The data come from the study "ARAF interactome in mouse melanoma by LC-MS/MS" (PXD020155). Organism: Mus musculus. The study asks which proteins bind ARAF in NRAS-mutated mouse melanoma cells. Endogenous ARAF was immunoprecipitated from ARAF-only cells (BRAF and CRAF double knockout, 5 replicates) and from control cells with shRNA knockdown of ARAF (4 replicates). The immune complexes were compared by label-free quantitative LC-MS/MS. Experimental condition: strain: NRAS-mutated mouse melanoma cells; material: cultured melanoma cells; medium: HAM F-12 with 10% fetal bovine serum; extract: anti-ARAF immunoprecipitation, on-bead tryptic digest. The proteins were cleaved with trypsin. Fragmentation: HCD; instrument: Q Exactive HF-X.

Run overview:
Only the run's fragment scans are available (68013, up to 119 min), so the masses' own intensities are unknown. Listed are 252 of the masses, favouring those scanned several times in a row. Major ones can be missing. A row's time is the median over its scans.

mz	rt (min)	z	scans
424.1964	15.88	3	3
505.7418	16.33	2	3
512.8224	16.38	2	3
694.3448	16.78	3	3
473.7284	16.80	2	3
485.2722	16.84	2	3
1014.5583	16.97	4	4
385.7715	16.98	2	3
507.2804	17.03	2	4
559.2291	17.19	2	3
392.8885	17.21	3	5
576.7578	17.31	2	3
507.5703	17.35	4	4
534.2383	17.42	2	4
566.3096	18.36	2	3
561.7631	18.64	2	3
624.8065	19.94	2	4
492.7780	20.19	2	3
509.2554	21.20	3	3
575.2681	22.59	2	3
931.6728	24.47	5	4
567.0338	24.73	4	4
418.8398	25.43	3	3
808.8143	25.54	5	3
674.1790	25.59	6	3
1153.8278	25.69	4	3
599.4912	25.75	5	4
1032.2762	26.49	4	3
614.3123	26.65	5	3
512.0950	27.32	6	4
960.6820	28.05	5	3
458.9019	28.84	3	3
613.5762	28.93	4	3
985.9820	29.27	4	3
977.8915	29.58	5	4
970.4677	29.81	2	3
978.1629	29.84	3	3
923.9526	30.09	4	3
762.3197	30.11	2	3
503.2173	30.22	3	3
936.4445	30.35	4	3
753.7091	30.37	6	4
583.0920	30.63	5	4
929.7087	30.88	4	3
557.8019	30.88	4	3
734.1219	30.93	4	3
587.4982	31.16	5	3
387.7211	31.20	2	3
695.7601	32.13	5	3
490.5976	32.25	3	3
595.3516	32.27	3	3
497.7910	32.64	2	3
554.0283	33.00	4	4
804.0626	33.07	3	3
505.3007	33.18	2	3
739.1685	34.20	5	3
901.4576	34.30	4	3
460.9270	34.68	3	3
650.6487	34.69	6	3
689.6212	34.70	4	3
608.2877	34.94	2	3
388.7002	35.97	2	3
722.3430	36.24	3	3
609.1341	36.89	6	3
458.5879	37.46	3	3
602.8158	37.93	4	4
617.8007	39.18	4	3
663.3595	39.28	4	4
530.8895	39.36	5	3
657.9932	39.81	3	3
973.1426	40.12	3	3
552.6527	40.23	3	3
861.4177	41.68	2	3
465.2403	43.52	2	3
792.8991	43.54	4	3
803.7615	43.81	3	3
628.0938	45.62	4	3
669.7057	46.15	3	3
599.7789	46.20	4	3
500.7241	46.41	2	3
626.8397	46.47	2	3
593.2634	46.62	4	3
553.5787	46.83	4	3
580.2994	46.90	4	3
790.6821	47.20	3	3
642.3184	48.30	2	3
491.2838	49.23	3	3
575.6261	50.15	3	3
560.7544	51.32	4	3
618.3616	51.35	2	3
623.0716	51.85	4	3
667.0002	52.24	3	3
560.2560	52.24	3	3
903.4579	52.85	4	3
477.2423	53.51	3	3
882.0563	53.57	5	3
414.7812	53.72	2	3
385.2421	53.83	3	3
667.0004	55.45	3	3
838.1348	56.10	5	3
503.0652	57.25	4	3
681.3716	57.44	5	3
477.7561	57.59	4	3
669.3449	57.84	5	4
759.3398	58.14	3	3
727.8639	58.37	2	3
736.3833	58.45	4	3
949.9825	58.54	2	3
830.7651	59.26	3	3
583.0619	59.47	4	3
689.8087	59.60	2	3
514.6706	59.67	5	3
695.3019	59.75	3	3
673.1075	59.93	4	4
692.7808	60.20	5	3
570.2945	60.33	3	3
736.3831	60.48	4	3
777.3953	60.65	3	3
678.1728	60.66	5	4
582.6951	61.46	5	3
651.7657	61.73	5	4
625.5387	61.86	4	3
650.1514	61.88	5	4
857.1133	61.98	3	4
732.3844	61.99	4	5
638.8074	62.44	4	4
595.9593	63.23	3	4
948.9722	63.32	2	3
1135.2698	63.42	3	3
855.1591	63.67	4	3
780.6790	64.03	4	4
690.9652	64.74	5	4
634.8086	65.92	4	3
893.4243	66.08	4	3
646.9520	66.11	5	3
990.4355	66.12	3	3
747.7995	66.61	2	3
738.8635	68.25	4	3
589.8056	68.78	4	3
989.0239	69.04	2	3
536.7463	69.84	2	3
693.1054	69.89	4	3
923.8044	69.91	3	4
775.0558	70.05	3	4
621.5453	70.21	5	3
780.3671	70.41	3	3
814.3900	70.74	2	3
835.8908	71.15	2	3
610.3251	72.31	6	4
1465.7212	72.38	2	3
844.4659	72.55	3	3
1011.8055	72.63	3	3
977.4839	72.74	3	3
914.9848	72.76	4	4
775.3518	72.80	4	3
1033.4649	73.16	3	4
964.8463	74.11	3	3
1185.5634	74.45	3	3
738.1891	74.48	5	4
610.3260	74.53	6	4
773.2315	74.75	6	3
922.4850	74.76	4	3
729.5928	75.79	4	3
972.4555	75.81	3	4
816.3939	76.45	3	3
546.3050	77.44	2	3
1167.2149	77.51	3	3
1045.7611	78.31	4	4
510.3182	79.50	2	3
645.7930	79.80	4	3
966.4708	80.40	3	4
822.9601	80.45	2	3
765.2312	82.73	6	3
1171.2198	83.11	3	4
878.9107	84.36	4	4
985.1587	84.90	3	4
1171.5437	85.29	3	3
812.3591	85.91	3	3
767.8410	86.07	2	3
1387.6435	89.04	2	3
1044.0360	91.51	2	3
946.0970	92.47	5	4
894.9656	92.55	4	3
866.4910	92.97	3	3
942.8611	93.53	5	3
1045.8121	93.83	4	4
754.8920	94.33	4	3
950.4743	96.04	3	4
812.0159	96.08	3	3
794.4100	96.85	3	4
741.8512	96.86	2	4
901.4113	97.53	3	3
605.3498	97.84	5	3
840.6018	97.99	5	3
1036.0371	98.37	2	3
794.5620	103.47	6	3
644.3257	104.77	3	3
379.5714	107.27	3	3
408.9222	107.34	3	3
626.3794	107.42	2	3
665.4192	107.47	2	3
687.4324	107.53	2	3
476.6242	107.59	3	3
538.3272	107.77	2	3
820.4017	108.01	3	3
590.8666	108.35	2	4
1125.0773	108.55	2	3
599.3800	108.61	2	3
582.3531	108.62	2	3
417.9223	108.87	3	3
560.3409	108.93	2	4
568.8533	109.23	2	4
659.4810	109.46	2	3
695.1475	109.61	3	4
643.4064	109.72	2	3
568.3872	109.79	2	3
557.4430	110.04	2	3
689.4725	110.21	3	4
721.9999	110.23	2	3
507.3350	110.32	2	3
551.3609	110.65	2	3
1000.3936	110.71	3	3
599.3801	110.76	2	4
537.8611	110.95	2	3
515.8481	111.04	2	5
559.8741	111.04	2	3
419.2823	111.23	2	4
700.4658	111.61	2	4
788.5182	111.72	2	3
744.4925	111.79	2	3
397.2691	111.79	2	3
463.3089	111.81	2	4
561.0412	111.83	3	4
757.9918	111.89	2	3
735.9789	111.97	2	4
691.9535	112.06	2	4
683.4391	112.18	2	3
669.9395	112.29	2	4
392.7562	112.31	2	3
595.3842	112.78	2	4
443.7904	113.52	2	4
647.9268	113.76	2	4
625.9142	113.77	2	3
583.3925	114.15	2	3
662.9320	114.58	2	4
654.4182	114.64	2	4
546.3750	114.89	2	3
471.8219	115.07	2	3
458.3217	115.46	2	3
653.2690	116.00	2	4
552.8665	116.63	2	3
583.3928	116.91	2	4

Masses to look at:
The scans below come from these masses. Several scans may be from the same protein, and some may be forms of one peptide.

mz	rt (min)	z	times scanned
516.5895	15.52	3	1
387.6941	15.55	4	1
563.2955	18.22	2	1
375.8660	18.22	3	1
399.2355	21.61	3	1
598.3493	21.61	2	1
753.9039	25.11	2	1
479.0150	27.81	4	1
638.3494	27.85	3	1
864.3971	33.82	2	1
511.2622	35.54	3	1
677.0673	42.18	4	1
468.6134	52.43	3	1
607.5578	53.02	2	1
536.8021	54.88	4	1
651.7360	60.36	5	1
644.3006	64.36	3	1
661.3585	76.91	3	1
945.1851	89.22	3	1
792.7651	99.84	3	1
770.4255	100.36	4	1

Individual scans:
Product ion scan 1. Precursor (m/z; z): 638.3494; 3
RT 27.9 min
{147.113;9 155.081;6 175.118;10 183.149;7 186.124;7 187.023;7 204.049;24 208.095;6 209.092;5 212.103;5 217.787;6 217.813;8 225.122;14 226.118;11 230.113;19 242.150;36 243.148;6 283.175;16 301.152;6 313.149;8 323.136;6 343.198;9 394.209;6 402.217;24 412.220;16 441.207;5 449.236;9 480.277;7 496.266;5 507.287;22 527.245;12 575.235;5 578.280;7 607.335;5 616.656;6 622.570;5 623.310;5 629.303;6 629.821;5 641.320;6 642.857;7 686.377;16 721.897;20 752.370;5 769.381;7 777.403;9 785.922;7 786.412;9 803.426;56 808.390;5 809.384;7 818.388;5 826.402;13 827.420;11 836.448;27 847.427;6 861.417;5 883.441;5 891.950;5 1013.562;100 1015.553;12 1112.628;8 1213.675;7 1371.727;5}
Assignment: LQTQASATVPIPKEHHR, firm
From: Vigilin (Hdlbp, Q8VDJ3)
Identified fragments: y1 +R 175.118 | y3 +HH 449.236 | y3++ 225.122 | y4 +E 578.280 | y6 +PK 803.426 | y6++ 402.217 | y8 +PI 1013.562 | y8++ 507.287 | y9 +V 1112.628 | y10 +T 1213.675 | y10++ 607.335 | y11++ +A 642.857 | y12++ +S 686.377 | y13++ +A 721.897 | y14++ +Q 785.922 | y15++ +T 836.448 | b2 +LQ 242.150 | b3 +T 343.198 | y14-NH3++ 777.403 | b9-NH3 883.441 | internal QT-H2O 212.103 | internal QT 230.113 | internal TQA 301.152

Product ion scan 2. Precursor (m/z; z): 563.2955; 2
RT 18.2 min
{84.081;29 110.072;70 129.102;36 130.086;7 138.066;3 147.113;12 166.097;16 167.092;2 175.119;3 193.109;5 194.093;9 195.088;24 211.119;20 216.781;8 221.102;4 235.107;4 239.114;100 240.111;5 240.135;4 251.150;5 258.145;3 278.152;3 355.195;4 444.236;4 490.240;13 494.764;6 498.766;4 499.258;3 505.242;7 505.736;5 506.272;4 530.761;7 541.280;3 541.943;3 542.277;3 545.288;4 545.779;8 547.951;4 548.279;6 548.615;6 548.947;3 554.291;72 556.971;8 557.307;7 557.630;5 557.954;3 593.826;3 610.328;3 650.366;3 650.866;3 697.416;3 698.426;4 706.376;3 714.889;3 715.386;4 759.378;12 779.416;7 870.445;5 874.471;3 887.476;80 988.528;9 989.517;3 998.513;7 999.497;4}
Assignment: HTPAVRGEMK, good
From: La-related protein 1 (Larp1, Q6ZQ58)
Identified fragments: y1 +K 147.113 | y2 +M 278.152 | y8 887.476 | y8++ 444.236 | y9 +T 988.528 | y9++ 494.764 | b2 +HT 239.114 | b5 +PAV 506.272 | b9++ 490.240 | y1-H2O 129.102 | y1-NH3 130.086 | y8-NH3 870.445 | b2-H2O 221.102 | a2 211.119 | parent-H2O++ 554.291 | internal PAVRGE 610.328 | immonium K-NH3 84.081 | immonium H 110.072

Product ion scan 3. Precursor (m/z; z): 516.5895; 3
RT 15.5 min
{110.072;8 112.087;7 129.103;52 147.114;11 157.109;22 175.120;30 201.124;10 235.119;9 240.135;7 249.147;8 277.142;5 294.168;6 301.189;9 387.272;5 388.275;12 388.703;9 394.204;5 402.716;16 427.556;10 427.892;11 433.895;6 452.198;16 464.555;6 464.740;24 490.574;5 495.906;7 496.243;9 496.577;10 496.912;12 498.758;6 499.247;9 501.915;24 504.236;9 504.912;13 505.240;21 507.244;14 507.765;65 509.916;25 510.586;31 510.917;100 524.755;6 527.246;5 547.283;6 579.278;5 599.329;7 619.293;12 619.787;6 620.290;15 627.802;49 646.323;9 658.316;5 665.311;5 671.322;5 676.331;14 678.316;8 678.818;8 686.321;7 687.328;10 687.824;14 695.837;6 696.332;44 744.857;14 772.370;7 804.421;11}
Assignment: RHPGGDRTGNHTSR, firm
From: La-related protein 1 (Larp1, Q6ZQ58)
Identified fragments: y1 +R 175.120 | y6 671.322 | y7 +T 772.370 | y8++ +R 464.740 | y11++ +GGD 579.278 | y12++ +P 627.802 | y13++ +H 696.332 | y13+++ 464.555 | b2 +RH 294.168 | b6 620.290 | b7++ +R 388.703 | b10++ +TGN 524.755 | b13++ +HTS 687.328 | y1-H2O 157.109 | y12-NH3++ 619.293 | y13-NH3++ 687.824 | b2-NH3 277.142 | b13-H2O++ 678.316 | b13-NH3++ 678.818 | parent-H2O+++ 510.586 | parent-NH3+++ 510.917 | internal HP 235.119 | immonium H 110.072 | immonium R-NH3 112.087

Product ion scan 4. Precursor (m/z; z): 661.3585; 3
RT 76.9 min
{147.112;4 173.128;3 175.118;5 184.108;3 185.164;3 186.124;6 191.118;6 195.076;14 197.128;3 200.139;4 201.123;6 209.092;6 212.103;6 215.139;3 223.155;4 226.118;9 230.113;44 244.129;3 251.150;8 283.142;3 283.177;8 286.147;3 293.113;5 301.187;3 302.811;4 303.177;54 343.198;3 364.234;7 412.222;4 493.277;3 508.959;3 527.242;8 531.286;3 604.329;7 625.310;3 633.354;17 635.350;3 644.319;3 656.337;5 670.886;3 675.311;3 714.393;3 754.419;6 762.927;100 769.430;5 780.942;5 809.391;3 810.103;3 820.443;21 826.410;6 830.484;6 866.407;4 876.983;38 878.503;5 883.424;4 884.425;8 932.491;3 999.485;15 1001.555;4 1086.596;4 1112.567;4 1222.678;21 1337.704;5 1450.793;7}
Assignment: TQIDPSALVQRLELDQR, firm
From: Ribosome biogenesis protein SLX9 homolog (Slx9, P58468)
Identified fragments: y1 +R 175.118 | y2 +Q 303.177 | y4 +LD 531.286 | y11++ 670.886 | y12++ +S 714.393 | y13++ +P 762.927 | y14++ +D 820.443 | y15++ +I 876.983 | b2 +TQ 230.113 | b3 +I 343.198 | y2-NH3 286.147 | y13-NH3++ 754.419 | y16-NH3++ 932.491 | b2-H2O 212.103

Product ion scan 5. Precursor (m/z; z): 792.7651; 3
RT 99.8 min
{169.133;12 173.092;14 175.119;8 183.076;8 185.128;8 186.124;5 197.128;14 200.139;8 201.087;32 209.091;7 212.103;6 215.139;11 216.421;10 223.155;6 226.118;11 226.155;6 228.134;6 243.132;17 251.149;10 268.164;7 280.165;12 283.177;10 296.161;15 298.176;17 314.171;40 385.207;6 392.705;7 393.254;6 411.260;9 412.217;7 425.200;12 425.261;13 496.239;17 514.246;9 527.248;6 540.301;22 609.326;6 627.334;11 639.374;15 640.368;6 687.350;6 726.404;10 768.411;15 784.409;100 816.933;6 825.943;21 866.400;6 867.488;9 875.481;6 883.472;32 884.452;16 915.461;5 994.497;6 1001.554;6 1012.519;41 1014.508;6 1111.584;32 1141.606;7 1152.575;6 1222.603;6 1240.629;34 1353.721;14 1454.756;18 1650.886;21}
Assignment: EALEALVPVTIEVEVPFDLHR, firm
From: Vigilin (Hdlbp, Q8VDJ3)
Identified fragments: y1 +R 175.119 | y3 +LH 425.261 | y5 +FD 687.350 | y6 +P 784.409 | y6++ 392.705 | y7 +V 883.472 | y8 +E 1012.519 | y9 +V 1111.584 | y10 +E 1240.629 | y11 +I 1353.721 | y12 +T 1454.756 | y14 +PV 1650.886 | y14++ 825.943 | y15++ +V 875.481 | b2 +EA 201.087 | b3 +L 314.171 | b5 +EA 514.246 | b6 +L 627.334 | b7 +V 726.404 | y8-H2O 994.497 | y10-H2O 1222.603 | y13-H2O++ 768.411 | y14-H2O++ 816.933 | b2-H2O 183.076 | b3-H2O 296.161 | b4-H2O 425.200 | b5-H2O 496.239 | b6-H2O 609.326 | a2 173.092 | internal VP-CO 169.133 | internal AL 185.128 | internal VP 197.128 | internal TI 215.139 | internal LH-CO 223.155 | internal LE 243.132 | internal LH 251.149 | internal PVT-H2O 280.165 | internal PVT 298.176 | internal ALEA 385.207 | internal PVTI 411.260 | internal PVTIE 540.301 | internal PVTIEV 639.374

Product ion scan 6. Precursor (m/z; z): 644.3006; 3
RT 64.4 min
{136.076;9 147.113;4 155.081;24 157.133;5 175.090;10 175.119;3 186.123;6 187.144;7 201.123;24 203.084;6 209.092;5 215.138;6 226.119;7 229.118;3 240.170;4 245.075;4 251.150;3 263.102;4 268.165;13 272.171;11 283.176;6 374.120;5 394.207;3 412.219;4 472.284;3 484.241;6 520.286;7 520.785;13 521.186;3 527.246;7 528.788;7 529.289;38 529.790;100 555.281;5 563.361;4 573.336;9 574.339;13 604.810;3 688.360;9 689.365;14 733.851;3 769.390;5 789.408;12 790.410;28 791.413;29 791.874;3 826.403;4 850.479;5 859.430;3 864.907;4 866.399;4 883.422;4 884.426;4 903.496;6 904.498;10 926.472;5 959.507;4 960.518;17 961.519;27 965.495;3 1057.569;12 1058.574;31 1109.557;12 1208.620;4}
Assignment: MAFDEEVGSDSAELFRK, good
From: Myotubularin-related protein 5 (Sbf1, Q6ZPE2)
Identified fragments: y1 +K 147.113 | y4 +LFR 563.361 | y7 +SAE 850.479 | y8 +D 965.495 | y10 +GS 1109.557 | y10++ 555.281 | y11 +V 1208.620 | y11++ 604.810 | y13++ +EE 733.851 | y15++ +FD 864.907 | b2 +MA 203.084 | a2 175.090
Apparently also in the isolation window: DIPGLTDTTVPR, 2+, precursor 642.85. Ions: y1 175.119 | b2 229.118 | y2 272.171 | y4 472.284 | y5 573.336 | y6 688.360 | y7 789.408 | y9 959.507

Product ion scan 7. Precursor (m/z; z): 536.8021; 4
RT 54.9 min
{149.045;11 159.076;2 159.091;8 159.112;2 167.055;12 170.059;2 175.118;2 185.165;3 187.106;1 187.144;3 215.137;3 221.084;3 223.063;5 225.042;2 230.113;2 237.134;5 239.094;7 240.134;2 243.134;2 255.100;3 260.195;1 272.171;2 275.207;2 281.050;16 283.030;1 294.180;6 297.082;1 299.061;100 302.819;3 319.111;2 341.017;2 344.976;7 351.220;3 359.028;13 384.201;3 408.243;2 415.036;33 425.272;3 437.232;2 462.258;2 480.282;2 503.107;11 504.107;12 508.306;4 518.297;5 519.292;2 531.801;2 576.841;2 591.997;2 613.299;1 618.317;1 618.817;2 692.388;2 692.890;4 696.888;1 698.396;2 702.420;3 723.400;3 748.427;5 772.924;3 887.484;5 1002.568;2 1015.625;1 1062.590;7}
Assignment: ASVITQVFHVPLEERKYK, good
From: Vigilin (Hdlbp, Q8VDJ3)
Identified fragments: y8 1062.590 | y8++ 531.801 | y11++ +FHV 723.400 | y12++ +V 772.924 | y14++ +TQ 887.484 | y14+++ 591.997 | b2 +AS 159.076 | b3-H2O 240.134

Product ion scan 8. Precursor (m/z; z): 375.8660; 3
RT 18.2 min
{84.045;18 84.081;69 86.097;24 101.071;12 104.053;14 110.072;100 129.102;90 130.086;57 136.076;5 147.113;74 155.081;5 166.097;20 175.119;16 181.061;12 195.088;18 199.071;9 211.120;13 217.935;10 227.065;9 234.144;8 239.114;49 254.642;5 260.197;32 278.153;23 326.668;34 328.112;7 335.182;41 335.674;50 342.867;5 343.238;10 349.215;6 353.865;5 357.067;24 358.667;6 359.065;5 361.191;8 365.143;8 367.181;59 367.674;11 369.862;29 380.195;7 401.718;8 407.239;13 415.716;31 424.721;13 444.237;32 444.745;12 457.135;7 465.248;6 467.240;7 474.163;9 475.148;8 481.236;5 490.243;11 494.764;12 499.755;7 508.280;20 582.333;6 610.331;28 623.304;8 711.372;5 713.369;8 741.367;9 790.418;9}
The same neutral mass as scan 2, at another charge and at about the same time. Recurring here: that scan's b2, b9++, y1, y2, y8++ and y9++.
Assignment: HTPAVRGEMK, firm
From: La-related protein 1 (Larp1, Q6ZQ58)
Identified fragments: y1 +K 147.113 | y2 +M 278.153 | y7 790.418 | y8++ +P 444.237 | y9++ +T 494.764 | b2 +HT 239.114 | b8++ 424.721 | b9++ +M 490.243 | y1-H2O 129.102 | y1-NH3 130.086 | b8-H2O++ 415.716 | b9-H2O++ 481.236 | a2 211.120 | parent-H2O+++ 369.862 | internal PAVRGE 610.331 | immonium E-H2O 84.045 | immonium K-NH3 84.081 | immonium M 104.053 | immonium H 110.072

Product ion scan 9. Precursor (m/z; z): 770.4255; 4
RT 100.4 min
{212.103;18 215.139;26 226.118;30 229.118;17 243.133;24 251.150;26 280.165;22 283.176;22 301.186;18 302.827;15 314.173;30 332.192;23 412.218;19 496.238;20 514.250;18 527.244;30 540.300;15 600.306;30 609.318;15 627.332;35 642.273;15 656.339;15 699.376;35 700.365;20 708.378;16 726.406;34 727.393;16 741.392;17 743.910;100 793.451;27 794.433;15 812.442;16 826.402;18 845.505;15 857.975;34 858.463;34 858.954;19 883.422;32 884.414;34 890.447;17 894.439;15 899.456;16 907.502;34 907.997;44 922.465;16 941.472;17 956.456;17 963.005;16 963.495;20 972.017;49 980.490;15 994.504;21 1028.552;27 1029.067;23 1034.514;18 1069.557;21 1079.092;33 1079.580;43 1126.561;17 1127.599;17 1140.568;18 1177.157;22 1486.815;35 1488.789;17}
Relative to scan 5, this peptide measures about 702.40 Da heavier. The peaks in common include scan 5's b3, b5, b6 and b7. Shifted by that mass, divided by the ion's charge: that scan's y6 to 1486.815 (y12 here), y6++ to 743.910 (y12++ here), y14++ to 1177.157 (y20++ here).
Assignment: EALEALVPVTIEVEVPFDLHRYIIGQK, good
From: Vigilin (Hdlbp, Q8VDJ3)
Identified fragments: y3 +GQK 332.192 | y12 1486.815 | y12++ 743.910 | y13++ +V 793.451 | y14++ +E 857.975 | y15++ +V 907.502 | y16++ +E 972.017 | y17++ +I 1028.552 | y18++ +T 1079.092 | y20++ +PV 1177.157 | b3 +EAL 314.173 | b5 +EA 514.250 | b6 +L 627.332 | b7 +V 726.406 | y16-H2O++ 963.005 | y16-NH3++ 963.495 | b5-H2O 496.238 | b6-H2O 609.318 | internal PVTIE 540.300 | y15++ 13C 907.997

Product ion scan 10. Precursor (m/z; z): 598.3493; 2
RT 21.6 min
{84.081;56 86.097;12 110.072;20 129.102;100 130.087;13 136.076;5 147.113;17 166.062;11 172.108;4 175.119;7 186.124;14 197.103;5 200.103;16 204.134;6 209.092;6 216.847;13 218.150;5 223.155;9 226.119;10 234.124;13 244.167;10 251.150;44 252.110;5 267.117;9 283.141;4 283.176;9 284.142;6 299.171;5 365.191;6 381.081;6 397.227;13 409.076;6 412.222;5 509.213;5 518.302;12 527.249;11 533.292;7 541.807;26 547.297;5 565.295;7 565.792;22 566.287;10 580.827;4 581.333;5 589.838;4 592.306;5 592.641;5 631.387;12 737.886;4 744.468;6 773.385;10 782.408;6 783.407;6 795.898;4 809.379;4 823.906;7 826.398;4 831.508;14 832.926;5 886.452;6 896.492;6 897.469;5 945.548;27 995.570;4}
Assignment: LHNSLIGTKGR, firm
From: Vigilin (Hdlbp, Q8VDJ3)
Identified fragments: y1 +R 175.119 | y5 518.302 | y6 +I 631.387 | y7 +L 744.468 | y8 +S 831.508 | y9 +N 945.548 | y10++ +H 541.807 | b2 +LH 251.150 | b3 +N 365.191 | y10-NH3++ 533.292 | b5-H2O 547.297 | a2 223.155 | parent-NH3++ 589.838 | immonium K-NH3 84.081 | immonium L/I 86.097 | immonium H 110.072

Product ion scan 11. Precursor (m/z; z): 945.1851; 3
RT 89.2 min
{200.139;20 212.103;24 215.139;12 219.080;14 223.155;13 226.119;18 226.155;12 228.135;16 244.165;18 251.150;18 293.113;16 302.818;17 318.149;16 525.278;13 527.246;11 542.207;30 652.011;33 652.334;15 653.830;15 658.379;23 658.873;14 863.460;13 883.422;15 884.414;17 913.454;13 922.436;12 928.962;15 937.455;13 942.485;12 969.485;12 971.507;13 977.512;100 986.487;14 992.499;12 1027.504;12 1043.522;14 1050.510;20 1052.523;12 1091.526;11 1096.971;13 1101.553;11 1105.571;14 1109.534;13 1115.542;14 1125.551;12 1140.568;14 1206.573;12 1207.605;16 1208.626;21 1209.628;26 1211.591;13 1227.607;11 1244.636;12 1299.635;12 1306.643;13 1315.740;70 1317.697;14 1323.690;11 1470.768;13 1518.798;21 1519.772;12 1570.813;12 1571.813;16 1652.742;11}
Assignment: GVRPDPLQQWELVPIEVFEARQVK, tentative
From: Myotubularin-related protein 5 (Sbf1, Q6ZPE2), if the peptide is right
Identified fragments: y11 1315.740 | y11++ 658.379 | b5 525.278 | b8 +PLQ 863.460 | b11 +QWE 1306.643 | b11++ 653.830 | b13 +LV 1518.798 | y16-NH3++ 977.512

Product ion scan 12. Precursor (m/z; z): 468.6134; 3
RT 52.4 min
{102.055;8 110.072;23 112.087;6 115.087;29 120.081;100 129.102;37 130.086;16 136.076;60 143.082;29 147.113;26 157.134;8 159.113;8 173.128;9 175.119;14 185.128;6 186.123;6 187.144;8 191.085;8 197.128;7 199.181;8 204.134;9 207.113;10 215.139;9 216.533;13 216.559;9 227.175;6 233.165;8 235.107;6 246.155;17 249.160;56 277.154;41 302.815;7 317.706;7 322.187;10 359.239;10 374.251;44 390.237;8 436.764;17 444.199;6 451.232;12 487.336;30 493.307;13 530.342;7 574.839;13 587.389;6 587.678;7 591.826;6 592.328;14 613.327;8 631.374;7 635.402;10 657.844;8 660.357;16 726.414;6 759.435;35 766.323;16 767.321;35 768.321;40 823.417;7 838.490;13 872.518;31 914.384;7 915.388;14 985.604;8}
Assignment: AALYIIGDKAQLK, firm
From: Myotubularin-related protein 5 (Sbf1, Q6ZPE2)
Identified fragments: y1 +K 147.113 | y5 587.389 | y7 +GD 759.435 | y8 +I 872.518 | y8++ 436.764 | y9 +I 985.604 | y9++ 493.307 | y10++ +Y 574.839 | y11++ +L 631.374 | b2 +AA 143.082 | y1-H2O 129.102 | y1-NH3 130.086 | a2 115.087 | internal LYI 390.237 | immonium Y 136.076

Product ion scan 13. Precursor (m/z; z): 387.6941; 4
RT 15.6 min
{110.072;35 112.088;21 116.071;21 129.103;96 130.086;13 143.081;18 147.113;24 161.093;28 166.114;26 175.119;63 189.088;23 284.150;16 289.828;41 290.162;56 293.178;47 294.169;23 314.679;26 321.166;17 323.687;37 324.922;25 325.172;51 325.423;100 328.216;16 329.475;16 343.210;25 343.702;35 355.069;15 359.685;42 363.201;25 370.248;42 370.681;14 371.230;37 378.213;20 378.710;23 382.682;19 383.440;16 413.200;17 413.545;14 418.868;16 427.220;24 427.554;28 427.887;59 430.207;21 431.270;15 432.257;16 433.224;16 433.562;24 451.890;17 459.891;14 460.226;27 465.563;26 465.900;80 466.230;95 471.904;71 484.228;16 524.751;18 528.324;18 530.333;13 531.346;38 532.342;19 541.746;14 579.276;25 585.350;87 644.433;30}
Same neutral mass as scan 3, in a different charge state and at about the same time. Shared peaks include that scan's b2, b10++, y1 and y11++.
Assignment: RHPGGDRTGNHTSR, good
From: La-related protein 1 (Larp1, Q6ZQ58)
Identified fragments: y1 +R 175.119 | y3 +TS 363.201 | y11++ 579.276 | y12+++ +P 418.868 | b2 +RH 294.169 | b10++ 524.751 | parent-NH3++++ 383.440 | immonium H 110.072 | immonium R-NH3 112.088

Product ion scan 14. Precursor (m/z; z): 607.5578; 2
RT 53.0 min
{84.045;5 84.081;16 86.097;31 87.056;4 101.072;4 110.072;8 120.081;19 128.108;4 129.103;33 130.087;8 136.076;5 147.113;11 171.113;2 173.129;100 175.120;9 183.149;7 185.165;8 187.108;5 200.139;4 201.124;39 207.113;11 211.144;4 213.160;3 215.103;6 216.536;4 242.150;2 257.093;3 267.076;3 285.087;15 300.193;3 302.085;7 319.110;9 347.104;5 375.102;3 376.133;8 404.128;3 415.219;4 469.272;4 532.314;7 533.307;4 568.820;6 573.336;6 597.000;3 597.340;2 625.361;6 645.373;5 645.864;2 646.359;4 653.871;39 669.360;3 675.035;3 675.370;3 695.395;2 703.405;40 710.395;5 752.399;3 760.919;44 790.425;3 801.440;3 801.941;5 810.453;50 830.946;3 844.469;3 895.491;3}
Assignment: no peptide assigned

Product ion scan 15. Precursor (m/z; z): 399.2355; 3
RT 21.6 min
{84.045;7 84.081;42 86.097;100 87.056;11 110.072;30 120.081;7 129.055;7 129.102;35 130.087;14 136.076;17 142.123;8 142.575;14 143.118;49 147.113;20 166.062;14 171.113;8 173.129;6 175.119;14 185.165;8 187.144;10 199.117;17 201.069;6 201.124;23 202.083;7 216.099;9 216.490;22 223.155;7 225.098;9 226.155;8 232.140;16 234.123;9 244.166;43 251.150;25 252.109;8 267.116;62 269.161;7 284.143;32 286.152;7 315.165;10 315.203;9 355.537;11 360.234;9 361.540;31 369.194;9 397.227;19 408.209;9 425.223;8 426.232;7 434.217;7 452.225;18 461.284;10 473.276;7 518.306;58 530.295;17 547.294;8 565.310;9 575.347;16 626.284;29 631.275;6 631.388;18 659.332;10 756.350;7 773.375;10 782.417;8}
The same neutral mass as scan 10, at another charge and at about the same time. Shared peaks include that scan's b2, y1, y5 and y6.
Assignment: LHNSLIGTKGR, firm
From: Vigilin (Hdlbp, Q8VDJ3)
Identified fragments: y1 +R 175.119 | y2 +G 232.140 | y3 +K 360.234 | y4 +T 461.284 | y5 +G 518.306 | y6 +I 631.388 | y9++ +NSL 473.276 | y10+++ +H 361.540 | b2 +LH 251.150 | b4 +NS 452.225 | b5 +L 565.310 | b4-H2O 434.217 | b5-H2O 547.294 | a2 223.155 | internal NSL 315.165 | immonium K-NH3 84.081 | immonium L/I 86.097 | immonium N 87.056 | immonium H 110.072

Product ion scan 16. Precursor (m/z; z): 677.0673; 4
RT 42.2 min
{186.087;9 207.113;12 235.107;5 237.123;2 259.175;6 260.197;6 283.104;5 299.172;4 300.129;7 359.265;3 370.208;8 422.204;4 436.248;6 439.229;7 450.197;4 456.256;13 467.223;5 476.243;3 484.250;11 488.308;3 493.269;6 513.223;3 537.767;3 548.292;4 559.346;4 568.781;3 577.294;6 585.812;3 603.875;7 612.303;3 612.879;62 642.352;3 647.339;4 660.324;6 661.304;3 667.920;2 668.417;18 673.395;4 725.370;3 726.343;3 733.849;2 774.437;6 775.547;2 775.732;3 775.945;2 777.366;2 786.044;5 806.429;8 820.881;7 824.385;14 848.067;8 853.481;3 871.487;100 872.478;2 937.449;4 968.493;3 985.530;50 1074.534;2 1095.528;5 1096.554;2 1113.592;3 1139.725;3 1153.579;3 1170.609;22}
Assignment: YADSSGRNTLSSFSSAHMGGHVPSPR, good
From: a variant or close relative of Myotubularin-related protein 5 (Sbf1, Q6ZPE2)
Identified fragments: y4 456.256 | y8 806.429 | y10 +HM 1074.534 | y10++ 537.767 | y13++ +SSA 660.324 | y14++ +F 733.849 | y15++ +S 777.366 | y16++ +S 820.881 | y23+++ 786.044 | y24+++ +D 824.385 | y25+++ +A 848.067 | b2 +YA 235.107 | y4-NH3 439.229 | a2 207.113

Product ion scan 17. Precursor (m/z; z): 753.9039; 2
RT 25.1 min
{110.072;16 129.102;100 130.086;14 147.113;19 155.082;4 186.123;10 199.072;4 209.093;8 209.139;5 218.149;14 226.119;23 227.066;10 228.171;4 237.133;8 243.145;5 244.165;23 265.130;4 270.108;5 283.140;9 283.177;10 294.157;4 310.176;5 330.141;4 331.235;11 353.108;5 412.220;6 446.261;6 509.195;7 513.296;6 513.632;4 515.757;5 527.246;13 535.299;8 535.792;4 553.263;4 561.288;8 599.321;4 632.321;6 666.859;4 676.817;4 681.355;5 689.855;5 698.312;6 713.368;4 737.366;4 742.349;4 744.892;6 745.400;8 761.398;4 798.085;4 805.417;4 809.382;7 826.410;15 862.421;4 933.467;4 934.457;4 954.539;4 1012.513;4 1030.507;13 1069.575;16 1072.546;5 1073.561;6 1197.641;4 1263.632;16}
Assignment: SGANINRIKDQYK, firm
From: Vigilin (Hdlbp, Q8VDJ3)
Identified fragments: y1 +K 147.113 | y2 +Y 310.176 | y4 +DQ 553.263 | y5 +K 681.355 | b4 330.141 | b7 +INR 713.368 | b9 +IK 954.539 | b10 +D 1069.575 | b11 +Q 1197.641 | b11++ 599.321 | y1-H2O 129.102 | y1-NH3 130.086 | parent-H2O++ 744.892 | parent-H2O++ 13C 745.400

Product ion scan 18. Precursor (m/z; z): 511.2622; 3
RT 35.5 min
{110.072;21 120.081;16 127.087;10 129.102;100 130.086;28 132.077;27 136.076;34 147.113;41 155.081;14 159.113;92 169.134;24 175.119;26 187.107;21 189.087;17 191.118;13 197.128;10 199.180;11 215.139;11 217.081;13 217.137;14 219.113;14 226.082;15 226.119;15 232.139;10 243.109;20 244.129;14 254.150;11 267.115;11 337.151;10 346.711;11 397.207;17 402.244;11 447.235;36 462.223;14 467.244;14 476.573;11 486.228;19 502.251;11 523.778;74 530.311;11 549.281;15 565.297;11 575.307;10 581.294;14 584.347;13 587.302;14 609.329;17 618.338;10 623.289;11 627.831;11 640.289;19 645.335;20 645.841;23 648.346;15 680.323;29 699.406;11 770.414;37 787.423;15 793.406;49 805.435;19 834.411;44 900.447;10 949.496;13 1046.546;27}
Assignment: NQKDPGVLDRMMK, firm
From: Protein S100-A11 (S100a11, P50543)
Identified fragments: y1 +K 147.113 | y4 +RMM 565.297 | y5 +D 680.323 | y6 +L 793.406 | y6++ 397.207 | y8 +GV 949.496 | y9 +P 1046.546 | y9++ 523.778 | y10++ +D 581.294 | y11++ +K 645.335 | b2 +NQ 243.109 | b4 +KD 486.228 | y1-H2O 129.102 | y1-NH3 130.086 | b2-NH3 226.082 | internal PGV 254.150 | y11++ 13C 645.841

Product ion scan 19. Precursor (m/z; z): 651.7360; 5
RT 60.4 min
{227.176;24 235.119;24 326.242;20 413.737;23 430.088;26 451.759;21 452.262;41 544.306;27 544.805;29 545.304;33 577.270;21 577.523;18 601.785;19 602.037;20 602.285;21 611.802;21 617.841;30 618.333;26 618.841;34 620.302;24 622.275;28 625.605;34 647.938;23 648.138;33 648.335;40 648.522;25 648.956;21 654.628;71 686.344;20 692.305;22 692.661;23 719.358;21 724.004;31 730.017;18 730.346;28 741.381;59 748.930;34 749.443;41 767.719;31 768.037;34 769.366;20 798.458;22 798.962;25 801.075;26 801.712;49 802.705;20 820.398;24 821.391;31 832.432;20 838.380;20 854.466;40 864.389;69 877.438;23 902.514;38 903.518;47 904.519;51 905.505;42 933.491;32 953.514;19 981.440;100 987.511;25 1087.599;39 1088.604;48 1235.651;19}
Assignment: unidentified

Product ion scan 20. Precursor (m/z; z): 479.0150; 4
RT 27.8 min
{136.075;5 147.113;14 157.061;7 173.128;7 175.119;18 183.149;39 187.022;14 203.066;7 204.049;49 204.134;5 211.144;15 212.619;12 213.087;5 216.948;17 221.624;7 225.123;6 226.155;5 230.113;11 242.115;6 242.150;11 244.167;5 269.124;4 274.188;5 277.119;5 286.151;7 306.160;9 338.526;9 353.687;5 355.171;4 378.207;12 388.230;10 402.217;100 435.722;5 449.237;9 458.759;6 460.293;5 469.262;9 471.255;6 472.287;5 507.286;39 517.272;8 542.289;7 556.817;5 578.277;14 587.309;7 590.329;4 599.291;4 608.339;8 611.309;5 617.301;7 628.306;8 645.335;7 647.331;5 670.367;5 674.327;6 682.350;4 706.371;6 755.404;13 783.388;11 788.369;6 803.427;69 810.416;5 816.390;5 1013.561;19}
Same neutral mass as scan 1, at another charge and at about the same time. Recurring here: that scan's y1, y3, y3++, y4, y6, y6++, y8 and y8++.
Assignment: LQTQASATVPIPKEHHR, firm
From: Vigilin (Hdlbp, Q8VDJ3)
Identified fragments: y1 +R 175.119 | y3 +HH 449.237 | y3++ 225.123 | y4 +E 578.277 | y5 +K 706.371 | y5++ 353.687 | y6 +P 803.427 | y6++ 402.217 | y7++ +I 458.759 | y8 +P 1013.561 | y8++ 507.286 | y8+++ 338.526 | y9++ +V 556.817 | b2 +LQ 242.150 | b4 +TQ 471.255 | b5 +A 542.289 | b6-H2O 611.309 | b7-H2O 682.350 | b8-H2O 783.388 | internal PI-CO 183.149 | internal PI 211.144 | internal PK 226.155 | internal QT 230.113

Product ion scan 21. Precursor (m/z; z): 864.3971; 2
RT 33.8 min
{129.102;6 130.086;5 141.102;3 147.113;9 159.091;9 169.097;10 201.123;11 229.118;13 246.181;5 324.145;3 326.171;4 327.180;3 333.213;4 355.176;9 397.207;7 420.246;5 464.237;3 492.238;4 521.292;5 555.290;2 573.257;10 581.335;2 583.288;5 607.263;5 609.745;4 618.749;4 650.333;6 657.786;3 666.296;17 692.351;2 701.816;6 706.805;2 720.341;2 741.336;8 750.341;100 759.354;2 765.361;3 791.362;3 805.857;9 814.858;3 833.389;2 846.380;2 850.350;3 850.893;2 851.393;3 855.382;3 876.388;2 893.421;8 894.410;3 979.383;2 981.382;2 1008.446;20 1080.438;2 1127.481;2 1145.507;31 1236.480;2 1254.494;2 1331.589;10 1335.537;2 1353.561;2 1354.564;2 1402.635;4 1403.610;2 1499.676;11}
Assignment: VEPAWHDQDETSSVK, firm
From: La-related protein 1 (Larp1, Q6ZQ58)
Identified fragments: y1 +K 147.113 | y2 +V 246.181 | y3 +S 333.213 | y4 +S 420.246 | y5 +T 521.292 | y6 +E 650.333 | y7 +D 765.361 | y8 +Q 893.421 | y9 +D 1008.446 | y10 +H 1145.507 | y10++ 573.257 | y11 +W 1331.589 | y11++ 666.296 | y12 +A 1402.635 | y12++ 701.816 | y13 +P 1499.676 | y13++ 750.341 | y14++ +E 814.858 | b2 +VE 229.118 | b3 +P 326.171 | b4 +A 397.207 | b5 +W 583.288 | b6 +H 720.341 | y1-H2O 129.102 | y1-NH3 130.086 | y8-NH3 876.388 | y11-NH3++ 657.786 | y13-H2O++ 741.336 | y14-H2O++ 805.857 | a2 201.123 | a5 555.290 | a6 692.351 | internal PA-CO 141.102 | internal PA 169.097 | internal WH 324.145 | internal PAW 355.176 | internal PAWH 492.238 | internal PAWHD 607.263 | immonium W 159.091

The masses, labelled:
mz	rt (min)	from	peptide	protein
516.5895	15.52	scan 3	RHPGGDRTGNHTSR	Larp1
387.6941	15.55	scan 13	RHPGGDRTGNHTSR	Larp1
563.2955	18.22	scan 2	HTPAVRGEMK	Larp1
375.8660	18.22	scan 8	HTPAVRGEMK	Larp1
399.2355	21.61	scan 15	LHNSLIGTKGR	Hdlbp
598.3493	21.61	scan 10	LHNSLIGTKGR	Hdlbp
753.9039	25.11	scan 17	SGANINRIKDQYK	Hdlbp
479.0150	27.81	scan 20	LQTQASATVPIPKEHHR	Hdlbp
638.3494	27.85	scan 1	LQTQASATVPIPKEHHR	Hdlbp
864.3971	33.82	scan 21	VEPAWHDQDETSSVK	Larp1
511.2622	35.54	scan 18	NQKDPGVLDRMMK	S100a11
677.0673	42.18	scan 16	YADSSGRNTLSSFSSAHMGGHVPSPR	a variant or close relative of Sbf1
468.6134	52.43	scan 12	AALYIIGDKAQLK	Sbf1
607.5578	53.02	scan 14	unknown	-
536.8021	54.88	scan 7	ASVITQVFHVPLEERKYK	Hdlbp
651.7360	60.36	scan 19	unknown	-
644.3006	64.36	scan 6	MAFDEEVGSDSAELFRK	Sbf1
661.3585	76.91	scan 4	TQIDPSALVQRLELDQR	Slx9
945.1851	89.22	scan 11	GVRPDPLQQWELVPIEVFEARQVK (uncertain)	Sbf1, if the peptide is right
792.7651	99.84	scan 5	EALEALVPVTIEVEVPFDLHR	Hdlbp
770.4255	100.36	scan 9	EALEALVPVTIEVEVPFDLHRYIIGQK	Hdlbp

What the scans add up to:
- Scans 1, 5, 7, 9, 10, 15, 17 and 20: 6 peptides of Vigilin (Hdlbp, Q8VDJ3). These scans cover residues 73-90, 147-163, 454-466, 664-674 and 965-991 of its 1268 residues.
- Scans 2, 3, 8, 13 and 21: 3 peptides of La-related protein 1 (Larp1, Q6ZQ58). These scans cover residues 253-262, 287-301 and 632-645 of its 1072 residues.
- Scans 6, 12 and 16: 3 peptides of Myotubularin-related protein 5 (Sbf1, Q6ZPE2) or of its close relatives. Scan 11 may belong here too.